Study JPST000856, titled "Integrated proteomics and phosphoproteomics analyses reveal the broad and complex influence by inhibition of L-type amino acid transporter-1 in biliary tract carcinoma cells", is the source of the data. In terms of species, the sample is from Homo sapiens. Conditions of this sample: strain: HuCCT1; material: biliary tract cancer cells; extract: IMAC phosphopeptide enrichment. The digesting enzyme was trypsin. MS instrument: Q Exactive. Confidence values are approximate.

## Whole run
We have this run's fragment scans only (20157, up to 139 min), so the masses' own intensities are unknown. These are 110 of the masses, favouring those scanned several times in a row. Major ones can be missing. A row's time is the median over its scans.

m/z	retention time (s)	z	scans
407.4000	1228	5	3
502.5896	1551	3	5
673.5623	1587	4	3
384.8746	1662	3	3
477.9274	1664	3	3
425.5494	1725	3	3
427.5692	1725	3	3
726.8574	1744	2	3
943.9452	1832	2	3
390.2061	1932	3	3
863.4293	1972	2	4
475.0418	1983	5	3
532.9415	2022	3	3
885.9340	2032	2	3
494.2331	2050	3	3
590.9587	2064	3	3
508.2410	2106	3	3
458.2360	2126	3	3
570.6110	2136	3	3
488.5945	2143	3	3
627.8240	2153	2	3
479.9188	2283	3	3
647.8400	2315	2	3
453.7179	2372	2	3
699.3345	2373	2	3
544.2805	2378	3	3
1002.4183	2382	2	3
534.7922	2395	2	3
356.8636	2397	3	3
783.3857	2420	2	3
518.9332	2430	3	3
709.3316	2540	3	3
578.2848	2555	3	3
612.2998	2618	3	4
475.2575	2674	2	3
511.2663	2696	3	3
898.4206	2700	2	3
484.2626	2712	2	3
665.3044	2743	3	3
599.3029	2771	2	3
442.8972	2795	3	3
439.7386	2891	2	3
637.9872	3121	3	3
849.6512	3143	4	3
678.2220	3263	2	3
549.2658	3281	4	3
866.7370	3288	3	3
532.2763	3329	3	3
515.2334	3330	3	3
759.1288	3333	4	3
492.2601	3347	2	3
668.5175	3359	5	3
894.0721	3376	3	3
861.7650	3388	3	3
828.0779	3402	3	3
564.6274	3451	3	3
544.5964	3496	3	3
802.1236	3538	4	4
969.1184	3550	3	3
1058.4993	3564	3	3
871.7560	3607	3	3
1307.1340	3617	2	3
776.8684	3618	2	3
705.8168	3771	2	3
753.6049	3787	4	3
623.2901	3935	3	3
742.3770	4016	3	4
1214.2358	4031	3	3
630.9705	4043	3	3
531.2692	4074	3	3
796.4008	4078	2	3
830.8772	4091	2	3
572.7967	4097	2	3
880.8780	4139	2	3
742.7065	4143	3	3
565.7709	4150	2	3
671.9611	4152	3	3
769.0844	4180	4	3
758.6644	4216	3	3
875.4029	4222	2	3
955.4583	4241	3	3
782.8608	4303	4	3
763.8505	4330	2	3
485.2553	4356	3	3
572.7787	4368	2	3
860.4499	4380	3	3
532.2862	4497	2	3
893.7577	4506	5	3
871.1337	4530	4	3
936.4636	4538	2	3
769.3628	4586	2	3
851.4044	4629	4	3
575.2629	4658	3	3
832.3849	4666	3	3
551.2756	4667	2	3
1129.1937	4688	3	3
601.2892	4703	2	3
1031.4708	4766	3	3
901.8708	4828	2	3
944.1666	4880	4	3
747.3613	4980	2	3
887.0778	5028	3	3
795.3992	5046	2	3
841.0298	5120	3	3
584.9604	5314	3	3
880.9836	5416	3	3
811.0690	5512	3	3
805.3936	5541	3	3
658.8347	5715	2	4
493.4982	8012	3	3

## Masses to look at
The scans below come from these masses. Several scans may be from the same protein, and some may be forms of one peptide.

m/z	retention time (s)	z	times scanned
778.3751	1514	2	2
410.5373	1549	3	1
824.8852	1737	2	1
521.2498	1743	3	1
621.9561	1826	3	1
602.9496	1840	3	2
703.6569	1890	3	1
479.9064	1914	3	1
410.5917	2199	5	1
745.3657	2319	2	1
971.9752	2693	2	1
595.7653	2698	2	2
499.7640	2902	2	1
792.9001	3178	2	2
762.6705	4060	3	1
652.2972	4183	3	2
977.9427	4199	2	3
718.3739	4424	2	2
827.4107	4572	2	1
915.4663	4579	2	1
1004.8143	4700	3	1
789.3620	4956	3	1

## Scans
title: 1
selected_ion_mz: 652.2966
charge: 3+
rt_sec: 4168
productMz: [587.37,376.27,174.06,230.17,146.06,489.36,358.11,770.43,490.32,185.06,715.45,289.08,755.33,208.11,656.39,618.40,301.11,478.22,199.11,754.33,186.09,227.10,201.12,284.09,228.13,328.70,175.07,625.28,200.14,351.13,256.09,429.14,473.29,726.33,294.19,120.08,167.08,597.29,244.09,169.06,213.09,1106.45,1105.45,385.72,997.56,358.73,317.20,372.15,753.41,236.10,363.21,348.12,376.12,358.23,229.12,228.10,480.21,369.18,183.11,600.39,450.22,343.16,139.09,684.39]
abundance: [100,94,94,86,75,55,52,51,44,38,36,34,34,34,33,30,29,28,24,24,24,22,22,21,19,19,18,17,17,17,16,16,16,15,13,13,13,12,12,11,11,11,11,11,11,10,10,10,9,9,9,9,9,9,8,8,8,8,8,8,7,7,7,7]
Assignments: a1 = 146.06, b1 = 174.06, int(GQ) = 186.09, int(IN-CO) = 200.14, int(DI-CO) = 201.12, int(IN) = 228.13, int(DI) = 229.12, tag ion = 230.17, int(QD) = 244.09, b2 = 289.08, y3^2 = 294.19, int(GQD) = 301.11, y4-H3PO4^2 = 328.70, int(DIN) = 343.16, a3 = 348.12, b3-H2O = 358.11, y4-NH3^2 = 369.18, int(AGQD) = 372.15, b3 = 376.12, y1 = 376.27, y5-H3PO4^2 = 385.72, b4-H2O = 429.14, y2-NH3 = 473.29, y2 = 490.32, y3 = 587.37, y4-H3PO4 = 656.39, y5-H3PO4 = 770.43, y7-H3PO4 = 997.56
Call: (ac)-MDSAGQDINLNS(ph)PNK(tmt) (very high)

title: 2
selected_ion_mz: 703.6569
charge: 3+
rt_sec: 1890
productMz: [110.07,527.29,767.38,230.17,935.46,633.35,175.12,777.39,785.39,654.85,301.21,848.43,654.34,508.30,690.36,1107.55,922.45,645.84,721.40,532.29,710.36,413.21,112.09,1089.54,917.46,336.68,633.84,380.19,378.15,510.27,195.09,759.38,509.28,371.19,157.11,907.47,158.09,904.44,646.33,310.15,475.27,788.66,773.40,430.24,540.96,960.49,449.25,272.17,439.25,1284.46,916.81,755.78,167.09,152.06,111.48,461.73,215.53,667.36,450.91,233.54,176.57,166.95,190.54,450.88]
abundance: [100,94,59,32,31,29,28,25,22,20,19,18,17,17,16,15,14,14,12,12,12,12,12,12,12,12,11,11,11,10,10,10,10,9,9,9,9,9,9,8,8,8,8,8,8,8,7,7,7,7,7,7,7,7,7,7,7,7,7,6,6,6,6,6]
Assignments: imm(H) = 110.07, imm(R-NH3) = 112.09, y1-H2O = 157.11, y1-NH3 = 158.09, int(HG-CO) = 167.09, y1 = 175.12, int(HG) = 195.09, tag ion = 230.17, b1 = 301.21, int(ATH) = 310.15, y4-NH3 = 413.21, y4 = 430.24, b3 = 475.27, y5-H2O = 509.28, y5-NH3 = 510.27, y5 = 527.29, b4 = 532.29, b6 = 690.36, y8-H3PO4 = 710.36, b7-H2O = 759.38, y9-H3PO4 = 767.38, b7 = 777.39, b8 = 848.43, y10-H3PO4 = 904.44, a9 = 907.47, b9-H2O = 917.46, b9 = 935.46, b11-H2O = 1089.54, b11 = 1107.55
Call: (tmt)-ASSGTGSASATHGGGS(ph)PPGTR (high); alternatively (tmt)-ASSGTGSASAT(ph)HGGGSPPGTR (very low)

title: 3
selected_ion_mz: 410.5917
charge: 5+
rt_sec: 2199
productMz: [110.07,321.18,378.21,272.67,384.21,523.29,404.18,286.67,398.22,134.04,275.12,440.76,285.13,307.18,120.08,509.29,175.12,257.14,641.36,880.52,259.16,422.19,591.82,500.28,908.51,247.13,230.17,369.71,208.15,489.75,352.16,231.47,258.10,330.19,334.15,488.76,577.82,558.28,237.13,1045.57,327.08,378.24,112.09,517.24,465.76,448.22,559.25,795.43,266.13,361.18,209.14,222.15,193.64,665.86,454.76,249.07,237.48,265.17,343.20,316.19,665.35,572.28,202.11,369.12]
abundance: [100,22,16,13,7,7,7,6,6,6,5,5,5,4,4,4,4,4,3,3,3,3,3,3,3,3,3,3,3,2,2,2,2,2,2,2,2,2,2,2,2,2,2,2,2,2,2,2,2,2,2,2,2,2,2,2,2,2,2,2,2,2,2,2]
Assignments: imm(H) = 110.07, imm(R-NH3) = 112.09, imm(F) = 120.08, y1 = 134.04, b1^2 = 193.64, int(HV-CO) = 209.14, b2^2 = 222.15, tag ion = 230.17, int(HV) = 237.13, int(HH-CO) = 247.13, y2 = 249.07, int(HF-CO) = 257.14, int(HH) = 275.12, int(HF) = 285.13, b3^2 = 286.67, b4-H3PO4^2 = 321.18, int(HVD) = 352.16, b5-H3PO4^2 = 369.71, b6-H3PO4^2 = 398.22, int(HHF) = 422.19, b7-H3PO4^2 = 454.76, b8-H3PO4^2 = 523.29, int(HHFH) = 559.25, b8^2 = 572.28, b9-H3PO4^2 = 591.82, b4-H3PO4 = 641.36, b10-H3PO4^2 = 665.35, b10-H3PO4^2 M+1 = 665.86, b6-H3PO4 = 795.43, b7-H3PO4 = 908.51, b8-H3PO4 = 1045.57
Call: (tmt)-RGES(ph)PGLHHFHHVDD (very high)

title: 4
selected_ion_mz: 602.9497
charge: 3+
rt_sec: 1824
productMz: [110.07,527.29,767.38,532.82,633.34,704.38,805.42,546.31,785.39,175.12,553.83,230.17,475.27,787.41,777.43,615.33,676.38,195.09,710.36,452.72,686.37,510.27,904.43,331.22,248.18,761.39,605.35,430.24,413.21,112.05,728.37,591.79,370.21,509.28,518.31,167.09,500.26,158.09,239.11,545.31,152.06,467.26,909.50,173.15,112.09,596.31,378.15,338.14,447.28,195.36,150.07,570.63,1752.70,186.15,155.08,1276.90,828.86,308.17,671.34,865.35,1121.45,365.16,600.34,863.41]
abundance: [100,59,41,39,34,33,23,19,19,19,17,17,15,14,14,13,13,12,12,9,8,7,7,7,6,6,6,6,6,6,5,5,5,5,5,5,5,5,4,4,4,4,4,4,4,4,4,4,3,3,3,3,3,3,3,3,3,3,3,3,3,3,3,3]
Compared with scan 2, this peptide measures about 302.12 Da lighter. The peaks in common include scan 2's y1, y4 and y5. Shifted by that mass: scan 2's b7 to 475.27 (b3 here), b8 to 546.31 (b4 here), b9 to 633.34 (b5 here), b11 to 805.42 (b7 here).
Assignments: imm(H) = 110.07, imm(R-NH3) = 112.09, int(PG) = 155.08, y1-NH3 = 158.09, int(HG-CO) = 167.09, y1 = 175.12, int(HG) = 195.09, tag ion = 230.17, int(TH) = 239.11, b1 = 331.22, y4-NH3 = 413.21, y4 = 430.24, a3 = 447.28, y10-H3PO4^2 = 452.72, b3 = 475.27, b9^2 = 500.26, y5-H2O = 509.28, y5-NH3 = 510.27, a4 = 518.31, y5 = 527.29, b4 = 546.31, b12-H3PO4^2 = 591.79, y6-H3PO4 = 596.31, a5 = 605.35, b5-H2O = 615.33, b5 = 633.34, a6 = 676.38, b6-H2O = 686.37, b6 = 704.38, y8-H3PO4 = 710.36, y9-H3PO4 = 767.38, a7 = 777.43, b7-H2O = 787.41, b7 = 805.42, y9 = 865.35, y10-H3PO4 = 904.43
Call: (tmt)-TGSASATHGGGS(ph)PPGTR (very high)

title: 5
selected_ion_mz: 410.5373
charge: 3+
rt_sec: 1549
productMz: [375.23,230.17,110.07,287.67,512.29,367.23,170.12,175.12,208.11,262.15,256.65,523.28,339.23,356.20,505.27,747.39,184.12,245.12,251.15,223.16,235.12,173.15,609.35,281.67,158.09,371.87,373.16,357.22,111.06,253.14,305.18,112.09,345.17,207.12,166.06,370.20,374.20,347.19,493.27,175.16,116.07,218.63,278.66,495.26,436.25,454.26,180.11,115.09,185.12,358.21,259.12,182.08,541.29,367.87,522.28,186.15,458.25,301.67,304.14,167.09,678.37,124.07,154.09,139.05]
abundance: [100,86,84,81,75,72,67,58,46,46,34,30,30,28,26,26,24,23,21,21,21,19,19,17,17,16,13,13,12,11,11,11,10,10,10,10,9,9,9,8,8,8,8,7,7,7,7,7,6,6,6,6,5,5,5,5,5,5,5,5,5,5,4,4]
Assignments: imm(H) = 110.07, imm(R-NH3) = 112.09, y1-NH3 = 158.09, y1 = 175.12, b1^2 = 184.12, int(PH-CO) = 207.12, b2-H2O^2 = 218.63, int(HI-CO) = 223.16, tag ion = 230.17, int(PH) = 235.12, y2-NH3 = 245.12, int(HI) = 251.15, y4^2 = 256.65, y2 = 262.15, y5^2 = 305.18, a1 = 339.23, y3-H2O = 357.22, y3-NH3 = 358.21, b1 = 367.23, y3 = 375.23, b2-H2O = 436.25, b2 = 454.26, y4-NH3 = 495.26, y4 = 512.29, b3-H3PO4 = 523.28, y5 = 609.35, y6-H3PO4 = 678.37
Call: (tmt)-HSS(ph)PHISR (high)

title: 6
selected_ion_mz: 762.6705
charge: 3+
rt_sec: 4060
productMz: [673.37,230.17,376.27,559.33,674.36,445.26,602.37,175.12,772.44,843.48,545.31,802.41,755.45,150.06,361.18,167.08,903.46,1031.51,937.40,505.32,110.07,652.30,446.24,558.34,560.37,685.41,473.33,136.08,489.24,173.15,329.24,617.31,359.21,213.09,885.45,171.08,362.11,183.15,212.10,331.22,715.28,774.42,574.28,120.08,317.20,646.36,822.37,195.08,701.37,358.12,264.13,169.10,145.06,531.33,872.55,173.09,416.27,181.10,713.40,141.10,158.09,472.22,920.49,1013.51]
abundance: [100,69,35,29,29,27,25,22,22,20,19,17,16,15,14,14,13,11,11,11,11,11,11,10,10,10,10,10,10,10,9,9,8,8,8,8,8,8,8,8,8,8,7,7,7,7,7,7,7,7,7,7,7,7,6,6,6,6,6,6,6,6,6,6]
Assignments: imm(Y) = 136.08, y1-NH3 = 158.09, y1 = 175.12, y3^2 = 181.10, tag ion = 230.17, b1 = 317.20, y3 = 361.18, b2 = 445.26, y4-NH3 = 472.22, y4 = 489.24, b3 = 558.34, y5 = 652.30, b4 = 673.37, b5 = 772.44, y7-H3PO4 = 822.37, b6 = 843.48, y8-H3PO4 = 937.40
Call: (tmt)-SQIDVALS(ph)QDS(ph)TYQGER (moderate); alternatively (tmt)-SQIDVALS(ph)QDST(ph)YQGER (very low)

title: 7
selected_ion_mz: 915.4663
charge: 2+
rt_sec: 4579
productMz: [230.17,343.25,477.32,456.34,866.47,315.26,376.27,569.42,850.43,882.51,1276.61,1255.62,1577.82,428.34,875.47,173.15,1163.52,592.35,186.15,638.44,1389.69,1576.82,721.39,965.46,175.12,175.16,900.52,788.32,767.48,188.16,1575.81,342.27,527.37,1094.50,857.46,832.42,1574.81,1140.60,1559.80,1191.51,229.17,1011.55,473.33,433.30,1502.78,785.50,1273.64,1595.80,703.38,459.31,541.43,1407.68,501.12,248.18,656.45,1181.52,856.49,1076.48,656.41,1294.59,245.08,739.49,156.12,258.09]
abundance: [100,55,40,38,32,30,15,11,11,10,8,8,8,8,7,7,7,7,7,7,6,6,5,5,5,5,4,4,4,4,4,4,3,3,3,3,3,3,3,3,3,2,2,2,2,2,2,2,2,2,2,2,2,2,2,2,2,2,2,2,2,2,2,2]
Assignments: tag ion = 230.17, int(ED) = 245.08, a1 = 315.26, b1 = 343.25, y1 = 376.27, a2 = 428.34, b2 = 456.34, y2-H2O = 459.31, y2 = 477.32, a3 = 541.43, b3 = 569.42, y3 = 592.35, b4-H3PO4 = 638.44, y4-H2O = 703.38, y4 = 721.39, b5-H3PO4 = 767.48, y5-H2O = 832.42, y5 = 850.43, parent-H3PO4^2 = 866.47, b6-H3PO4 = 882.51, y6 = 965.46, b7-H3PO4 = 1011.55, y7 = 1094.50, b8-H3PO4 = 1140.60, y8-H3PO4 = 1163.52, b9-H3PO4 = 1255.62, y9-H3PO4 = 1276.61, y10-H3PO4 = 1389.69
Call: (tmt)-LLLS(ph)EDEEDTK(tmt) (very high)

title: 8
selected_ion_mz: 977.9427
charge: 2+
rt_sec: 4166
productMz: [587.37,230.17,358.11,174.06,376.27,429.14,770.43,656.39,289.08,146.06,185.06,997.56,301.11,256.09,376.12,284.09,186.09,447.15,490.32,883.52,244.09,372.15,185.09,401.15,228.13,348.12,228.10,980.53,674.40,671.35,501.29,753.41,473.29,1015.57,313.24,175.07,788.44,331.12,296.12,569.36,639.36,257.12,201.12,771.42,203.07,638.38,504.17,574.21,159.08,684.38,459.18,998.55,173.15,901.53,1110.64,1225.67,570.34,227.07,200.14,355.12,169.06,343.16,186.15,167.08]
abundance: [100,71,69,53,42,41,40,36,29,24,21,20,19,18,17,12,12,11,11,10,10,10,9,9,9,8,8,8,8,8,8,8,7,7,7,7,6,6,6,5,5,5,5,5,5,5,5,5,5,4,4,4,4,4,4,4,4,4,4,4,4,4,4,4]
Same neutral mass as scan 1, at another charge and at about the same time. The peaks in common include that scan's b1, b2, b3, y1, y2 and y3.
Assignments: a1 = 146.06, int(SA) = 159.08, b1 = 174.06, int(DS-CO) = 175.07, int(DS-H2O) = 185.06, int(GQ) = 186.09, int(IN-CO) = 200.14, int(DS) = 203.07, int(IN) = 228.13, tag ion = 230.17, int(QD) = 244.09, int(AGQ) = 257.12, b2 = 289.08, int(GQD) = 301.11, int(DSAG) = 331.12, int(DIN) = 343.16, a3 = 348.12, b3-H2O = 358.11, int(AGQD) = 372.15, b3 = 376.12, y1 = 376.27, b4-H2O = 429.14, b4 = 447.15, y2-NH3 = 473.29, y2 = 490.32, b5 = 504.17, y3-H2O = 569.36, y3-NH3 = 570.34, y3 = 587.37, y4-H3PO4 = 656.39, y5-H3PO4 = 770.43, y6-H3PO4 = 883.52, y7-H3PO4 = 997.56, y8-H3PO4 = 1110.64, y9-H3PO4 = 1225.67
Call: (ac)-MDSAGQDINLNS(ph)PNK(tmt) (very high)

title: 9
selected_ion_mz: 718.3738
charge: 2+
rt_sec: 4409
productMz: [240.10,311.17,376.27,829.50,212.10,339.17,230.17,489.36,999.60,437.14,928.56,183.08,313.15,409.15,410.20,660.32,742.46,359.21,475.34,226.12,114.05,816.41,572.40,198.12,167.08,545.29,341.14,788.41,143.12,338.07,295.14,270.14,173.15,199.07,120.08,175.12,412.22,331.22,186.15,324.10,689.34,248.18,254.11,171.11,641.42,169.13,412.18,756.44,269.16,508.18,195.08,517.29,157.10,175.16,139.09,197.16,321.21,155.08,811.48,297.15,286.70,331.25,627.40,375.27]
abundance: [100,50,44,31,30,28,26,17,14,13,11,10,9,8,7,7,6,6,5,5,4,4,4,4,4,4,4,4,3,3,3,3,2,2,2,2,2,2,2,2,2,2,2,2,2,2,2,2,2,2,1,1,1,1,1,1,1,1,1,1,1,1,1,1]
Assignments: tag ion = 230.17, y1 = 376.27, y2 = 475.34, b5 = 627.40
Call: (tmt)-ALAAAS(ph)S(ph)VK(tmt) (high)

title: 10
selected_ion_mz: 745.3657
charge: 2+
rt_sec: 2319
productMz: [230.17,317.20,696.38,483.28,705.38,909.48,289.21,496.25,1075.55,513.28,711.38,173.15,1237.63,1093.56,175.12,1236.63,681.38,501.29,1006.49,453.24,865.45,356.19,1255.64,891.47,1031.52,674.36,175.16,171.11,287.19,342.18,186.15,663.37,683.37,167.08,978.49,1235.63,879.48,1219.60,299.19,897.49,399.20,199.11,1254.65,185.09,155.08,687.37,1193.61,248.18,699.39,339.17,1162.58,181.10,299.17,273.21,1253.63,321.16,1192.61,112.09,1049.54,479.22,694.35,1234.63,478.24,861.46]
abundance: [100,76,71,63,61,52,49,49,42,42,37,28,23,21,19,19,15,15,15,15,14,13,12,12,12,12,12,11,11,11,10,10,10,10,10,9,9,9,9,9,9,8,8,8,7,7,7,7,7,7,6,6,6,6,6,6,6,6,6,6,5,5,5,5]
Assignments: imm(R-NH3) = 112.09, int(PG) = 155.08, int(PS-H2O) = 167.08, int(PT-CO) = 171.11, y1 = 175.12, int(PT-H2O) = 181.10, int(PS) = 185.09, int(PT) = 199.11, tag ion = 230.17, a1 = 289.21, b1 = 317.20, int(PGPS) = 339.17, y3-NH3 = 342.18, y7^2 = 356.19, y4-NH3 = 399.20, b3-H3PO4 = 483.28, y5-NH3 = 496.25, y5 = 513.28, b5-H3PO4 = 681.38, y7-NH3 = 694.35, parent-H3PO4^2 = 696.38, y7 = 711.38, b7-H3PO4 = 879.48, y9-H2O = 891.47, y9 = 909.48, y10-H3PO4 = 978.49, y11-H3PO4 = 1075.55
Call: (tmt)-SPS(ph)PTPTPGPSR (moderate); alternatively (tmt)-SPSPT(ph)PTPGPSR (very low)

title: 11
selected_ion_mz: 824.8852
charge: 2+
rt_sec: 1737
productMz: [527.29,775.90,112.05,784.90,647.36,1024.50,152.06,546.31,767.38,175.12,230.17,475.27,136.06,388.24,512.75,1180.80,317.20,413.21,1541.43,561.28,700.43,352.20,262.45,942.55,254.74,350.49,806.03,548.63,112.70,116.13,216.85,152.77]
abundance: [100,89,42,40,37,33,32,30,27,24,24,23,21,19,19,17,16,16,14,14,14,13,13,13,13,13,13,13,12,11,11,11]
Against scan 4, the neutral mass is about 158.07 Da lighter. The peaks in common include scan 4's y1 and y5. Moved by the same mass: scan 4's b3 to 317.20 (b1 here), b4 to 388.24 (b2 here), b5 to 475.27 (b3 here), b6 to 546.31 (b4 here), b7 to 647.36 (b5 here).
Assignments: y1 = 175.12, tag ion = 230.17, b1 = 317.20, b2 = 388.24, y4-NH3 = 413.21, b3 = 475.27, b10-H3PO4^2 = 512.75, y5 = 527.29, b4 = 546.31, b11-H3PO4^2 = 561.28, b5 = 647.36, y9-H3PO4 = 767.38, parent-H3PO4^2 = 775.90, b10-H3PO4 = 1024.50
Call: (tmt)-SASATHGGGS(ph)PPGTR (very high)

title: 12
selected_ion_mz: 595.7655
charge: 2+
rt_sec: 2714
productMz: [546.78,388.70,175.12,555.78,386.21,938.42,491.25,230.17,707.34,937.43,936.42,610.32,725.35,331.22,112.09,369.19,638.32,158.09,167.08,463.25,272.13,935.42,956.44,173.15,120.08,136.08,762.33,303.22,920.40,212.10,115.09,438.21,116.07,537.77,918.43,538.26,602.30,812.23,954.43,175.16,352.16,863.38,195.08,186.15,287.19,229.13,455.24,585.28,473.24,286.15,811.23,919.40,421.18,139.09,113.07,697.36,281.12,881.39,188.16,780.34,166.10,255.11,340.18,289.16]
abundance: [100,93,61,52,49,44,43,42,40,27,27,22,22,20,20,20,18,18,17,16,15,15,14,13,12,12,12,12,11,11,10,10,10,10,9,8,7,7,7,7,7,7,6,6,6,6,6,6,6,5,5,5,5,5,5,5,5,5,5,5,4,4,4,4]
Assignments: imm(R-NH3) = 112.09, imm(F) = 120.08, y1-NH3 = 158.09, y1 = 175.12, int(PN) = 212.10, tag ion = 230.17, y2-NH3 = 272.13, y2 = 289.16, a1 = 303.22, b1 = 331.22, y3-NH3 = 369.19, y3 = 386.21, y4-H3PO4 = 455.24, a2 = 463.25, b2-H2O = 473.24, b2 = 491.25, parent-H3PO4^2 = 546.78, y5-H3PO4 = 602.30, a3 = 610.32, b3 = 638.32, b4-H3PO4 = 707.34, y6-H3PO4 = 762.33, b6-H3PO4 = 918.43
Call: (tmt)-TC(cam)FS(ph)PNR (very high)

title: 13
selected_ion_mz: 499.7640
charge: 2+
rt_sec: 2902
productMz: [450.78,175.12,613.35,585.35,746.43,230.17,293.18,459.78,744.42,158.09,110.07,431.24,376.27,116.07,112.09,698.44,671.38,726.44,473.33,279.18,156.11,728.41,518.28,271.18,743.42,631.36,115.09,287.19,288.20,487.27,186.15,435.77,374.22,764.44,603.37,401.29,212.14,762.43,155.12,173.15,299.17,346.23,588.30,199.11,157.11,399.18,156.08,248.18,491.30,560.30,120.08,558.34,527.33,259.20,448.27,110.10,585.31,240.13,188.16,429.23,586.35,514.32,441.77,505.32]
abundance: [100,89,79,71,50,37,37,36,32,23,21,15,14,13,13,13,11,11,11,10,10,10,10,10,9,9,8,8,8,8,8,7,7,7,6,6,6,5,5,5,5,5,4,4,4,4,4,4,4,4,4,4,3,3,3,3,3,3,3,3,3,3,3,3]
Assignments: imm(R-NH3) = 112.09, y1-H2O = 157.11, y1-NH3 = 158.09, y1 = 175.12, tag ion = 230.17, a1 = 259.20, y2-NH3 = 271.18, b1 = 287.19, y2 = 288.20, a2 = 346.23, b2 = 374.22, y3 = 401.29, b3 = 431.24, parent-H3PO4^2 = 450.78, y5-H3PO4 = 527.33, b5-H3PO4 = 613.35
Call: (tmt)-GSGS(ph)LLR (moderate)

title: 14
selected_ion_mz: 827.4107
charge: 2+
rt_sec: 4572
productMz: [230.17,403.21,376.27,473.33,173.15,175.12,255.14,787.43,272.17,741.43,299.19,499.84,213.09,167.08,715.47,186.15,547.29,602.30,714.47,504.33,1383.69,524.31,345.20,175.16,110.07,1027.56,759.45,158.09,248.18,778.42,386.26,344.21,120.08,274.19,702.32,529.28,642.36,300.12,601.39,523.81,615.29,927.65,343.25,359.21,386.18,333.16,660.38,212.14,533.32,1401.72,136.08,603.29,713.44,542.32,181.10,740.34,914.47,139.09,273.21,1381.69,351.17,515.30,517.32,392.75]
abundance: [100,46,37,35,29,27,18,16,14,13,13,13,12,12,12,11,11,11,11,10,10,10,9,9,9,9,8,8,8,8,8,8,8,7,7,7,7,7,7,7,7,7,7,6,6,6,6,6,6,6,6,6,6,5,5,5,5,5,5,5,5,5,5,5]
Assignments: y1-NH3 = 158.09, y1 = 175.12, tag ion = 230.17, y2-NH3 = 255.14, y2 = 272.17, int(SPD) = 300.12, y3-NH3 = 386.18, y3 = 403.21, b3-H3PO4 = 529.28, y5 = 615.29, b4-H3PO4 = 642.36, y6 = 702.32, b4 = 740.34, b5-H3PO4 = 741.43, parent-H3PO4^2 = 778.42, y8 = 914.47, y9 = 1027.56
Call: (tmt)-S(ph)TELVLSPDMPR (high); alternatively (tmt)-ST(ph)ELVLSPDMPR (very low)

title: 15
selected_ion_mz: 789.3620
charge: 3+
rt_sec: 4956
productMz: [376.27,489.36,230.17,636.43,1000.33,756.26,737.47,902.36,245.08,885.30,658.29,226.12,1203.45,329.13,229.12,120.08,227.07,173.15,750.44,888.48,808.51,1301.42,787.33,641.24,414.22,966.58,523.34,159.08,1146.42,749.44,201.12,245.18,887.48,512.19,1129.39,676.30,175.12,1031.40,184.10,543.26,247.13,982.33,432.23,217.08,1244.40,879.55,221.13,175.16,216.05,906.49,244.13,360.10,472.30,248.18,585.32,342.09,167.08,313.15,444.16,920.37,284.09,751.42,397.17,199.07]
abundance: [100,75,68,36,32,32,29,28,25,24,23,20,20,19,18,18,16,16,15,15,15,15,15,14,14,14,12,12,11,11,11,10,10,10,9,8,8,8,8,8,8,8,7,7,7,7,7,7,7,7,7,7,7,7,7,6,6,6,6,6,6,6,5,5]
Assignments: imm(F) = 120.08, int(SA) = 159.08, int(DE-CO) = 217.08, int(GVS-H2O) = 226.12, int(DE-H2O) = 227.07, tag ion = 230.17, int(GVS) = 244.13, int(DE) = 245.08, y2^2 = 245.18, int(DED-H2O) = 342.09, int(DED) = 360.10, y1 = 376.27, b1 = 397.17, b2-H3PO4 = 414.22, y2 = 489.36, b2 = 512.19, b3-H3PO4 = 543.26, y3 = 636.43, b3 = 641.24, b4-H3PO4 = 658.29, y4 = 737.47, b4 = 756.26, b5-H3PO4 = 787.33, y5 = 808.51, y6 = 879.55, b5 = 885.30, b6-H3PO4 = 902.36, y7 = 966.58, b6-H2O = 982.33, b6 = 1000.33, b7-H3PO4 = 1031.40, b8-H3PO4 = 1146.42, b9-H3PO4 = 1203.45, b8 = 1244.40, b9 = 1301.42
Call: (tmt)-S(ph)DEDEDEDGVSAATFLK(tmt) (very high)

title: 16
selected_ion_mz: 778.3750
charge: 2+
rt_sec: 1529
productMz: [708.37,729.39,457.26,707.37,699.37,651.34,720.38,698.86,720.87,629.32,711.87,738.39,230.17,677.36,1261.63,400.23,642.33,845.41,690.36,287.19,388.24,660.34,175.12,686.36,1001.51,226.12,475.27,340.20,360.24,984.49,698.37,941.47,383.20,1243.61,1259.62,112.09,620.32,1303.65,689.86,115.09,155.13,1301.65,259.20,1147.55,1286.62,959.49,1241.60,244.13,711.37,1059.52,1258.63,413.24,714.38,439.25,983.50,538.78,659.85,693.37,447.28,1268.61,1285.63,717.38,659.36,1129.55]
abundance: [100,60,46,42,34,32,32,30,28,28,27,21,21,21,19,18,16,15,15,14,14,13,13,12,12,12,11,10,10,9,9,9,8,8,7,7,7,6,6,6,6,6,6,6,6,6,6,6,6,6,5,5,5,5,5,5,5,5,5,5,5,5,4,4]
Assignments: imm(R-NH3) = 112.09, y1 = 175.12, tag ion = 230.17, a1 = 259.20, b1 = 287.19, a2 = 360.24, y3-NH3 = 383.20, b2 = 388.24, y3 = 400.23, b3-H3PO4 = 457.26, b11-H3PO4^2 = 642.33, parent-H3PO4^2 = 729.39, y9-H2O = 983.50, y9-NH3 = 984.49, y9 = 1001.51
Call: (tmt)-GTS(ph)PSSSSRPQR (low); alternatively (tmt)-GTSPSS(ph)SSRPQR (very low); alternatively (tmt)-GTSPSSSS(ph)RPQR (very low); alternatively (tmt)-GTSPSSS(ph)SRPQR (very low)

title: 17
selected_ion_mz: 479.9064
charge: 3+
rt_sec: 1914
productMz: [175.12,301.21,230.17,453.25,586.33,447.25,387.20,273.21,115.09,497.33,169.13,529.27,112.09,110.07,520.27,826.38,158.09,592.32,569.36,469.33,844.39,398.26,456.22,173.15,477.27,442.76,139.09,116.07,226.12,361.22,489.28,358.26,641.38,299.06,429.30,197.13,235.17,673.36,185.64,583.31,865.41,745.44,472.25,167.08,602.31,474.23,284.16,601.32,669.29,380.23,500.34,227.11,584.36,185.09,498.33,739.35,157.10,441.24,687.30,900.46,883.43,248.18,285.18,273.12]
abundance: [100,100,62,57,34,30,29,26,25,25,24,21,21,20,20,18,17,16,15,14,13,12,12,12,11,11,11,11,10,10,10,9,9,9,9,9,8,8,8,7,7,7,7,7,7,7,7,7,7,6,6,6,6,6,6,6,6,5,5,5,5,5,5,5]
Assignments: imm(R-NH3) = 112.09, y1-NH3 = 158.09, int(PV-CO) = 169.13, y1 = 175.12, int(PV) = 197.13, tag ion = 230.17, y2-NH3 = 273.12, a1 = 273.21, int(PVS) = 284.16, b1 = 301.21, y3 = 387.20, b2 = 398.26, b7^2 = 442.76, parent-H3PO4^3 = 447.25, y4-H3PO4 = 456.22, a3 = 469.33, parent-NH3^3 = 474.23, b8-H3PO4^2 = 477.27, b3 = 497.33, y10-H3PO4^2 = 520.27, b10-H3PO4^2 = 583.31, b4 = 584.36, b5 = 641.38
Call: (tmt)-APVSGSRS(ph)PDR (high); alternatively (tmt)-APVSGS(ph)RSPDR (very low)

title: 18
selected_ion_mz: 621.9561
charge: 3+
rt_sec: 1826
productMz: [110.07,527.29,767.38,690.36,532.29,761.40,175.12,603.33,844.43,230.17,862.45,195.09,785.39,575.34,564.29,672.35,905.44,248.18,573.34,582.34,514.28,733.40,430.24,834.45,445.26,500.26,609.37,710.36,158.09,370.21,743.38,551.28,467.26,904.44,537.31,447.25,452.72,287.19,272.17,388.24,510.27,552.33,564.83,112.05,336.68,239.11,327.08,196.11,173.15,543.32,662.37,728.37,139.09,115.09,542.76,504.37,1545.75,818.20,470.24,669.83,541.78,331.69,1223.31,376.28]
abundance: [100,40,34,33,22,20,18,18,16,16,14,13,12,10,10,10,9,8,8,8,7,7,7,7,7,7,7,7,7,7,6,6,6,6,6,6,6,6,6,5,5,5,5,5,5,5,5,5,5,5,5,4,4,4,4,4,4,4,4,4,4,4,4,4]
Against scan 4, this peptide measures about 57.02 Da heavier. The peaks in common include scan 4's y1, y4 and y5. Shifted by that mass: that scan's b1 to 388.24 (b2 here), b3 to 532.29 (b4 here), b4 to 603.33 (b5 here), b5 to 690.36 (b6 here), b6 to 761.40 (b7 here).
Assignments: imm(H) = 110.07, y1-NH3 = 158.09, y1 = 175.12, int(HG) = 195.09, tag ion = 230.17, int(TH) = 239.11, b1 = 287.19, b2 = 388.24, y4 = 430.24, b3 = 445.26, y10-H3PO4^2 = 452.72, b9^2 = 500.26, y5-NH3 = 510.27, b4-H2O = 514.28, y5 = 527.29, b4 = 532.29, a5 = 575.34, b5 = 603.33, a6 = 662.37, b6-H2O = 672.35, b6 = 690.36, y8-H3PO4 = 710.36, a7 = 733.40, b7-H2O = 743.38, b7 = 761.40, y9-H3PO4 = 767.38, a8 = 834.45, b8-H2O = 844.43, b8 = 862.45, y10-H3PO4 = 904.44
Call: (tmt)-GTGSASATHGGGS(ph)PPGTR (very high)

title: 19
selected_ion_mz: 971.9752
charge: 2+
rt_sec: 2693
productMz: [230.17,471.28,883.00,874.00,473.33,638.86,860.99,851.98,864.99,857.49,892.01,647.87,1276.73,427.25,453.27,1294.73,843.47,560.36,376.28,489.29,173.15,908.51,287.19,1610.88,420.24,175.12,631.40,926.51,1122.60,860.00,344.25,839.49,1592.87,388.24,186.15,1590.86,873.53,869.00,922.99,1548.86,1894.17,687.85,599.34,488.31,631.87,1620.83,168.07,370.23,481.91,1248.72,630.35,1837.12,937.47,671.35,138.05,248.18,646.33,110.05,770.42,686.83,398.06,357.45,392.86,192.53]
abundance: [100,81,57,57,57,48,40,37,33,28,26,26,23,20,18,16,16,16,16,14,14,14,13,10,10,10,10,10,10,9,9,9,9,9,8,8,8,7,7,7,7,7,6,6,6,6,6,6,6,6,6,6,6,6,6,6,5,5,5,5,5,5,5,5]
Assignments: tag ion = 230.17, b1 = 287.19, b2-H2O = 370.23, y1 = 376.28, b2 = 388.24, b3-H3PO4 = 471.28, y2 = 473.33, y3 = 560.36, y4 = 631.40, y10-H3PO4^2 = 638.86, b11-H3PO4^2 = 686.83, y10^2 = 687.85, y6-H2O = 839.49, y6 = 857.49, parent-H3PO4^2 = 922.99, y7-H3PO4 = 926.51, y10-H3PO4 = 1276.73
Call: (tmt)-GTT(ph)PPRS(ph)PEASPK(tmt) (very high)

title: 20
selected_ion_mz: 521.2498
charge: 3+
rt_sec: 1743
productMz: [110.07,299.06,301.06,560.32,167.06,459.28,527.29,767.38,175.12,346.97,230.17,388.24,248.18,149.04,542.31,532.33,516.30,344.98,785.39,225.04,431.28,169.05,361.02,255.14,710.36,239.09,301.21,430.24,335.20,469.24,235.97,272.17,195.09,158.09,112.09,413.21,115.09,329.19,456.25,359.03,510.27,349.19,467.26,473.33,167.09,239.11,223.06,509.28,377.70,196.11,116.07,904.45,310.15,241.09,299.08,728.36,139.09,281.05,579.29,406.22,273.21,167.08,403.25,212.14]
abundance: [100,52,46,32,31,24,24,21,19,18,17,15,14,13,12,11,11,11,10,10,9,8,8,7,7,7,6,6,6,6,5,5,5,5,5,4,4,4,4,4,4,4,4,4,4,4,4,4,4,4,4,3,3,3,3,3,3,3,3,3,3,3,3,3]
Against scan 11, this peptide measures about 87.03 Da lighter. Shared peaks include that scan's y1 and y5. Moved by the same mass: scan 11's b2 to 301.21 (b1 here), b3 to 388.24 (b2 here), b4 to 459.28 (b3 here), b5 to 560.32 (b4 here).
Assignments: imm(H) = 110.07, imm(R-NH3) = 112.09, y1-NH3 = 158.09, int(HG-CO) = 167.09, y1 = 175.12, int(HG) = 195.09, tag ion = 230.17, int(TH) = 239.11, y5-H2O^2 = 255.14, a1 = 273.21, b1 = 301.21, int(ATH) = 310.15, b5^2 = 349.19, b6^2 = 377.70, b2 = 388.24, b7^2 = 406.22, y4-NH3 = 413.21, y4 = 430.24, a3 = 431.28, b3 = 459.28, b9-H3PO4^2 = 469.24, y5-H2O = 509.28, y5-NH3 = 510.27, y5 = 527.29, a4 = 532.33, b4-H2O = 542.31, b4 = 560.32, y8-H3PO4 = 710.36, y9-H3PO4 = 767.38, y10-H3PO4 = 904.45
Call: (tmt)-ASATHGGGS(ph)PPGTR (very high)

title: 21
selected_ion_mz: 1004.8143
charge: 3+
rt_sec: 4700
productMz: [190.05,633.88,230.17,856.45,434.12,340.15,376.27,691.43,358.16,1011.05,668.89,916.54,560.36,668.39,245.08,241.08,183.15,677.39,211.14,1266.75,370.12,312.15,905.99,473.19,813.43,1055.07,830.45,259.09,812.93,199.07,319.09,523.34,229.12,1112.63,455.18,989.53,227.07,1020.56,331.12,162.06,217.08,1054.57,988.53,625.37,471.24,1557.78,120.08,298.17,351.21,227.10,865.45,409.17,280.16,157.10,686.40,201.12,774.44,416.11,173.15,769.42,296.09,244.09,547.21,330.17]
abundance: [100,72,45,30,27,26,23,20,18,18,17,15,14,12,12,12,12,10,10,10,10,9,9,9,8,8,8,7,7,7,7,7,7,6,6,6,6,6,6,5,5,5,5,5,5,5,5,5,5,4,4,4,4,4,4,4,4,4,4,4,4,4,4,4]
Assignments: -
Call: not identified

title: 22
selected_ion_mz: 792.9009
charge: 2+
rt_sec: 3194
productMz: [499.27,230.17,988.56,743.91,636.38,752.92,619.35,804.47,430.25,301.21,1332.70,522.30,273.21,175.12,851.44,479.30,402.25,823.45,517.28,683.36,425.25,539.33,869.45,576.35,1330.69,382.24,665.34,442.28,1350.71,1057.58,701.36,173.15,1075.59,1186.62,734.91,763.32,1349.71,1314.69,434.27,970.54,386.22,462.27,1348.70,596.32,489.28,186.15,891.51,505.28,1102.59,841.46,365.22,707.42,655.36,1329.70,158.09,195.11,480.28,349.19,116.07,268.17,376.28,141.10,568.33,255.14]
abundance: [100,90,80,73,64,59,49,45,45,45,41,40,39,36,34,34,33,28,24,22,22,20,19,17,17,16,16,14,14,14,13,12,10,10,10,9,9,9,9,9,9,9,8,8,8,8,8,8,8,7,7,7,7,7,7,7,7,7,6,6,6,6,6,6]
Assignments: y1-NH3 = 158.09, y1 = 175.12, int(PP) = 195.11, tag ion = 230.17, int(PGL) = 268.17, a1 = 273.21, b1 = 301.21, int(PPPG) = 349.19, int(PPGL) = 365.22, a2 = 402.25, y4-NH3 = 425.25, b2 = 430.25, y4 = 442.28, int(PPPGL) = 462.27, b3-H3PO4 = 499.27, y5-NH3 = 522.30, y5 = 539.33, b4-H3PO4 = 596.32, y6-NH3 = 619.35, y6 = 636.38, b5-H3PO4 = 683.36, y7 = 707.42, parent-H3PO4^2 = 743.91, b5-H2O = 763.32, y8 = 804.47, b7-H3PO4 = 851.44, y9 = 891.51, y10-H2O = 970.54, y10 = 988.56, y11-H3PO4 = 1057.58, y12-H3PO4 = 1186.62
Call: (tmt)-AES(ph)PSPAPPPGLR (high)

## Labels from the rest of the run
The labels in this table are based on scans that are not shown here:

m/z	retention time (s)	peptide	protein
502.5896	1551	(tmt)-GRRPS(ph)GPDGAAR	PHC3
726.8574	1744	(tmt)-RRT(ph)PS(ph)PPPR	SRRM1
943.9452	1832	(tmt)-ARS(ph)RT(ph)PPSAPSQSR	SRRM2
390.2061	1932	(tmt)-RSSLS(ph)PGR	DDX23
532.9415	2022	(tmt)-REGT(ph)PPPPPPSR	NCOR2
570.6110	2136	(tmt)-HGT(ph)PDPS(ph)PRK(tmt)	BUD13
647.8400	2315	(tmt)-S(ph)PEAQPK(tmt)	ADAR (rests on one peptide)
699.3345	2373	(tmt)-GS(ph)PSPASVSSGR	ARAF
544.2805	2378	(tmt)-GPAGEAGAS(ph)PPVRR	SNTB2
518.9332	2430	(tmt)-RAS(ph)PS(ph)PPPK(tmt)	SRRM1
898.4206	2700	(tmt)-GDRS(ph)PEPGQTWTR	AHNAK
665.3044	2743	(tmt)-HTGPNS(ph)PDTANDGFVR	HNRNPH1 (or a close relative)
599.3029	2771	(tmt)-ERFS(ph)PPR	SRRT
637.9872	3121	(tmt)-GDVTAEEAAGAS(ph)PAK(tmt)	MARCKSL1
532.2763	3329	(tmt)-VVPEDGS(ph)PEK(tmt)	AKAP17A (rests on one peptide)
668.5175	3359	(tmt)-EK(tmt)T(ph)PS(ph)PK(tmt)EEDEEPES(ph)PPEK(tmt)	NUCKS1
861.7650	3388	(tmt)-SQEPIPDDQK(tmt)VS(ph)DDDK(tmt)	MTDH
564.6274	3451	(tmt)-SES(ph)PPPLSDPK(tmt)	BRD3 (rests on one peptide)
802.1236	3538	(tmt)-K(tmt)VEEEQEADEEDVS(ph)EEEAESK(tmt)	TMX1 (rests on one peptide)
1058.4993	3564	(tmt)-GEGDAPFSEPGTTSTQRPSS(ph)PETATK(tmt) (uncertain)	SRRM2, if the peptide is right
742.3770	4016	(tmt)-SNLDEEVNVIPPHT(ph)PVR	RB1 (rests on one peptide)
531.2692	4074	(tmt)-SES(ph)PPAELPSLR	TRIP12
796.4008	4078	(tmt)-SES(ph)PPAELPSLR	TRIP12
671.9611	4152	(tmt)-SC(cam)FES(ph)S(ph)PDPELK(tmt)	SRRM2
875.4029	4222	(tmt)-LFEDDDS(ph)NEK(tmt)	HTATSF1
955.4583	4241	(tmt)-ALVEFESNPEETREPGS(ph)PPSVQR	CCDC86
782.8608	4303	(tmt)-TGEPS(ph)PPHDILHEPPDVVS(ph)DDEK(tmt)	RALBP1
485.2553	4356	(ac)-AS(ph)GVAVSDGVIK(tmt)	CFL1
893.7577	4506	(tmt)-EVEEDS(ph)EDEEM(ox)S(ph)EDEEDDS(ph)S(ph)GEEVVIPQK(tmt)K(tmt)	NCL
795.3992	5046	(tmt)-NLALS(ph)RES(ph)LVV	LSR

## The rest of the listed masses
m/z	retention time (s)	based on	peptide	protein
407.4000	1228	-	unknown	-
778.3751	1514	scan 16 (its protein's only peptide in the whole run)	(tmt)-GTS(ph)PSSSSRPQR (site uncertain)	NUP93 (rests on one peptide)
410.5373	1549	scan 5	(tmt)-HSS(ph)PHISR	CCNT2
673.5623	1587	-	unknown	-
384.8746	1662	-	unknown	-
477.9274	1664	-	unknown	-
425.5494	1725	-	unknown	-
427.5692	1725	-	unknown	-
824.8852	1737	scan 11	(tmt)-SASATHGGGS(ph)PPGTR	BAG6
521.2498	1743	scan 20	(tmt)-ASATHGGGS(ph)PPGTR	BAG6
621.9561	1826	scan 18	(tmt)-GTGSASATHGGGS(ph)PPGTR	BAG6
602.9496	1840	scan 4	(tmt)-TGSASATHGGGS(ph)PPGTR	BAG6
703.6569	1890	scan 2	(tmt)-ASSGTGSASATHGGGS(ph)PPGTR (site uncertain)	BAG6
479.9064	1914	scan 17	(tmt)-APVSGSRS(ph)PDR (site uncertain)	NKAP
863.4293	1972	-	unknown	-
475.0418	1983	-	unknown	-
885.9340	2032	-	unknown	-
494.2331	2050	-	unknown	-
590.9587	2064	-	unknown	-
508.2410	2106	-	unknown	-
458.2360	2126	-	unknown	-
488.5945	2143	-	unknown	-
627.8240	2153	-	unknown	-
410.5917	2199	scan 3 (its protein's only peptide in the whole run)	(tmt)-RGES(ph)PGLHHFHHVDD	RPRD2 (rests on one peptide)
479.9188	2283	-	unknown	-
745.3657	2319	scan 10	(tmt)-SPS(ph)PTPTPGPSR (site uncertain)	CENPA
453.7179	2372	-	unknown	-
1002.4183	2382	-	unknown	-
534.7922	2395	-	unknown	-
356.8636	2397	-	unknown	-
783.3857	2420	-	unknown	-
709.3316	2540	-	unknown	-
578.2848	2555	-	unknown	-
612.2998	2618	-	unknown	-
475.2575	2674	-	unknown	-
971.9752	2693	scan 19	(tmt)-GTT(ph)PPRS(ph)PEASPK(tmt)	JPH1
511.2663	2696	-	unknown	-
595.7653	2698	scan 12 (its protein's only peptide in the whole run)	(tmt)-TC(cam)FS(ph)PNR	EIF3F (rests on one peptide)
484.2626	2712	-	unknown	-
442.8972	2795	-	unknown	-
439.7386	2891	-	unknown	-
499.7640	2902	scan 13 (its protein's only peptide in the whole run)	(tmt)-GSGS(ph)LLR (uncertain)	CBL, if the peptide is right (rests on one peptide)
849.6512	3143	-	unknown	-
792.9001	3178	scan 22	(tmt)-AES(ph)PSPAPPPGLR	SPINDOC
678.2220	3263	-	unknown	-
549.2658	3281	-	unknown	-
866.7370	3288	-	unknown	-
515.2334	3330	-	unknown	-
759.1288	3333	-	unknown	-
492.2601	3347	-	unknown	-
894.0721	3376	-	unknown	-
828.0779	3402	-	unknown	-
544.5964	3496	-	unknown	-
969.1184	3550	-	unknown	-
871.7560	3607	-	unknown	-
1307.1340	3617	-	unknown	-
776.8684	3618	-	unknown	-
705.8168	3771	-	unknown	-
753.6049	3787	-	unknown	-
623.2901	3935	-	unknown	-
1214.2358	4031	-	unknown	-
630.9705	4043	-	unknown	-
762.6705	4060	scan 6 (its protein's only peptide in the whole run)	(tmt)-SQIDVALS(ph)QDS(ph)TYQGER (site uncertain)	UPF1 (rests on one peptide)
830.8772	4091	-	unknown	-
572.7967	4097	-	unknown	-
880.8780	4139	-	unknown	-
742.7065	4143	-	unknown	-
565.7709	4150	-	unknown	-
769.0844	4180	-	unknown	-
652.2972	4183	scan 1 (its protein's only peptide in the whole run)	(ac)-MDSAGQDINLNS(ph)PNK(tmt)	TPD52L2 (rests on one peptide)
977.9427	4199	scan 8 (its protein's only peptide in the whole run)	(ac)-MDSAGQDINLNS(ph)PNK(tmt)	TPD52L2 (rests on one peptide)
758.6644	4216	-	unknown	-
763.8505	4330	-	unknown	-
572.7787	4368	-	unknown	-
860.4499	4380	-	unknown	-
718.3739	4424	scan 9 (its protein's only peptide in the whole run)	(tmt)-ALAAAS(ph)S(ph)VK(tmt)	DCLK2 (rests on one peptide)
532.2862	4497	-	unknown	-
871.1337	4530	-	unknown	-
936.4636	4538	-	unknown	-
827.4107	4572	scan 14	(tmt)-S(ph)TELVLSPDMPR (site uncertain)	RB1CC1
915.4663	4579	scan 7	(tmt)-LLLS(ph)EDEEDTK(tmt)	EIF3CL (or a close relative)
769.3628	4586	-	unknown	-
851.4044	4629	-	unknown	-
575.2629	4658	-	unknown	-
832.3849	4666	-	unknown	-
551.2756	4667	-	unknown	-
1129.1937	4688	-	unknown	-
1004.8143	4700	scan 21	unknown	-
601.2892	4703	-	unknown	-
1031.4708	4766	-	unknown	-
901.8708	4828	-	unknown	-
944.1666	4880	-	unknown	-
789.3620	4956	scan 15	(tmt)-S(ph)DEDEDEDGVSAATFLK(tmt)	EIF3CL (or a close relative)
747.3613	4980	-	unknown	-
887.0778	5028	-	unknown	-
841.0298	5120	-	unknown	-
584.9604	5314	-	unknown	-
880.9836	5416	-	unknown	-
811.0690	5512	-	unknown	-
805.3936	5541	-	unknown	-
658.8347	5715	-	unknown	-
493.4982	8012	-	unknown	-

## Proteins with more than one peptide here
- Scans 2, 4, 11, 18 and 20: 5 peptides of Large proline-rich protein BAG6 (BAG6, P46379). These scans cover residues 98-118 of its 1132 residues.
- Scans 7 and 15: 2 peptides of Eukaryotic translation initiation factor 3 subunit C-like protein (EIF3CL, B5ME19). These scans cover residues 36-46 and 182-198 of its 914 residues. Each could also come from a close relative.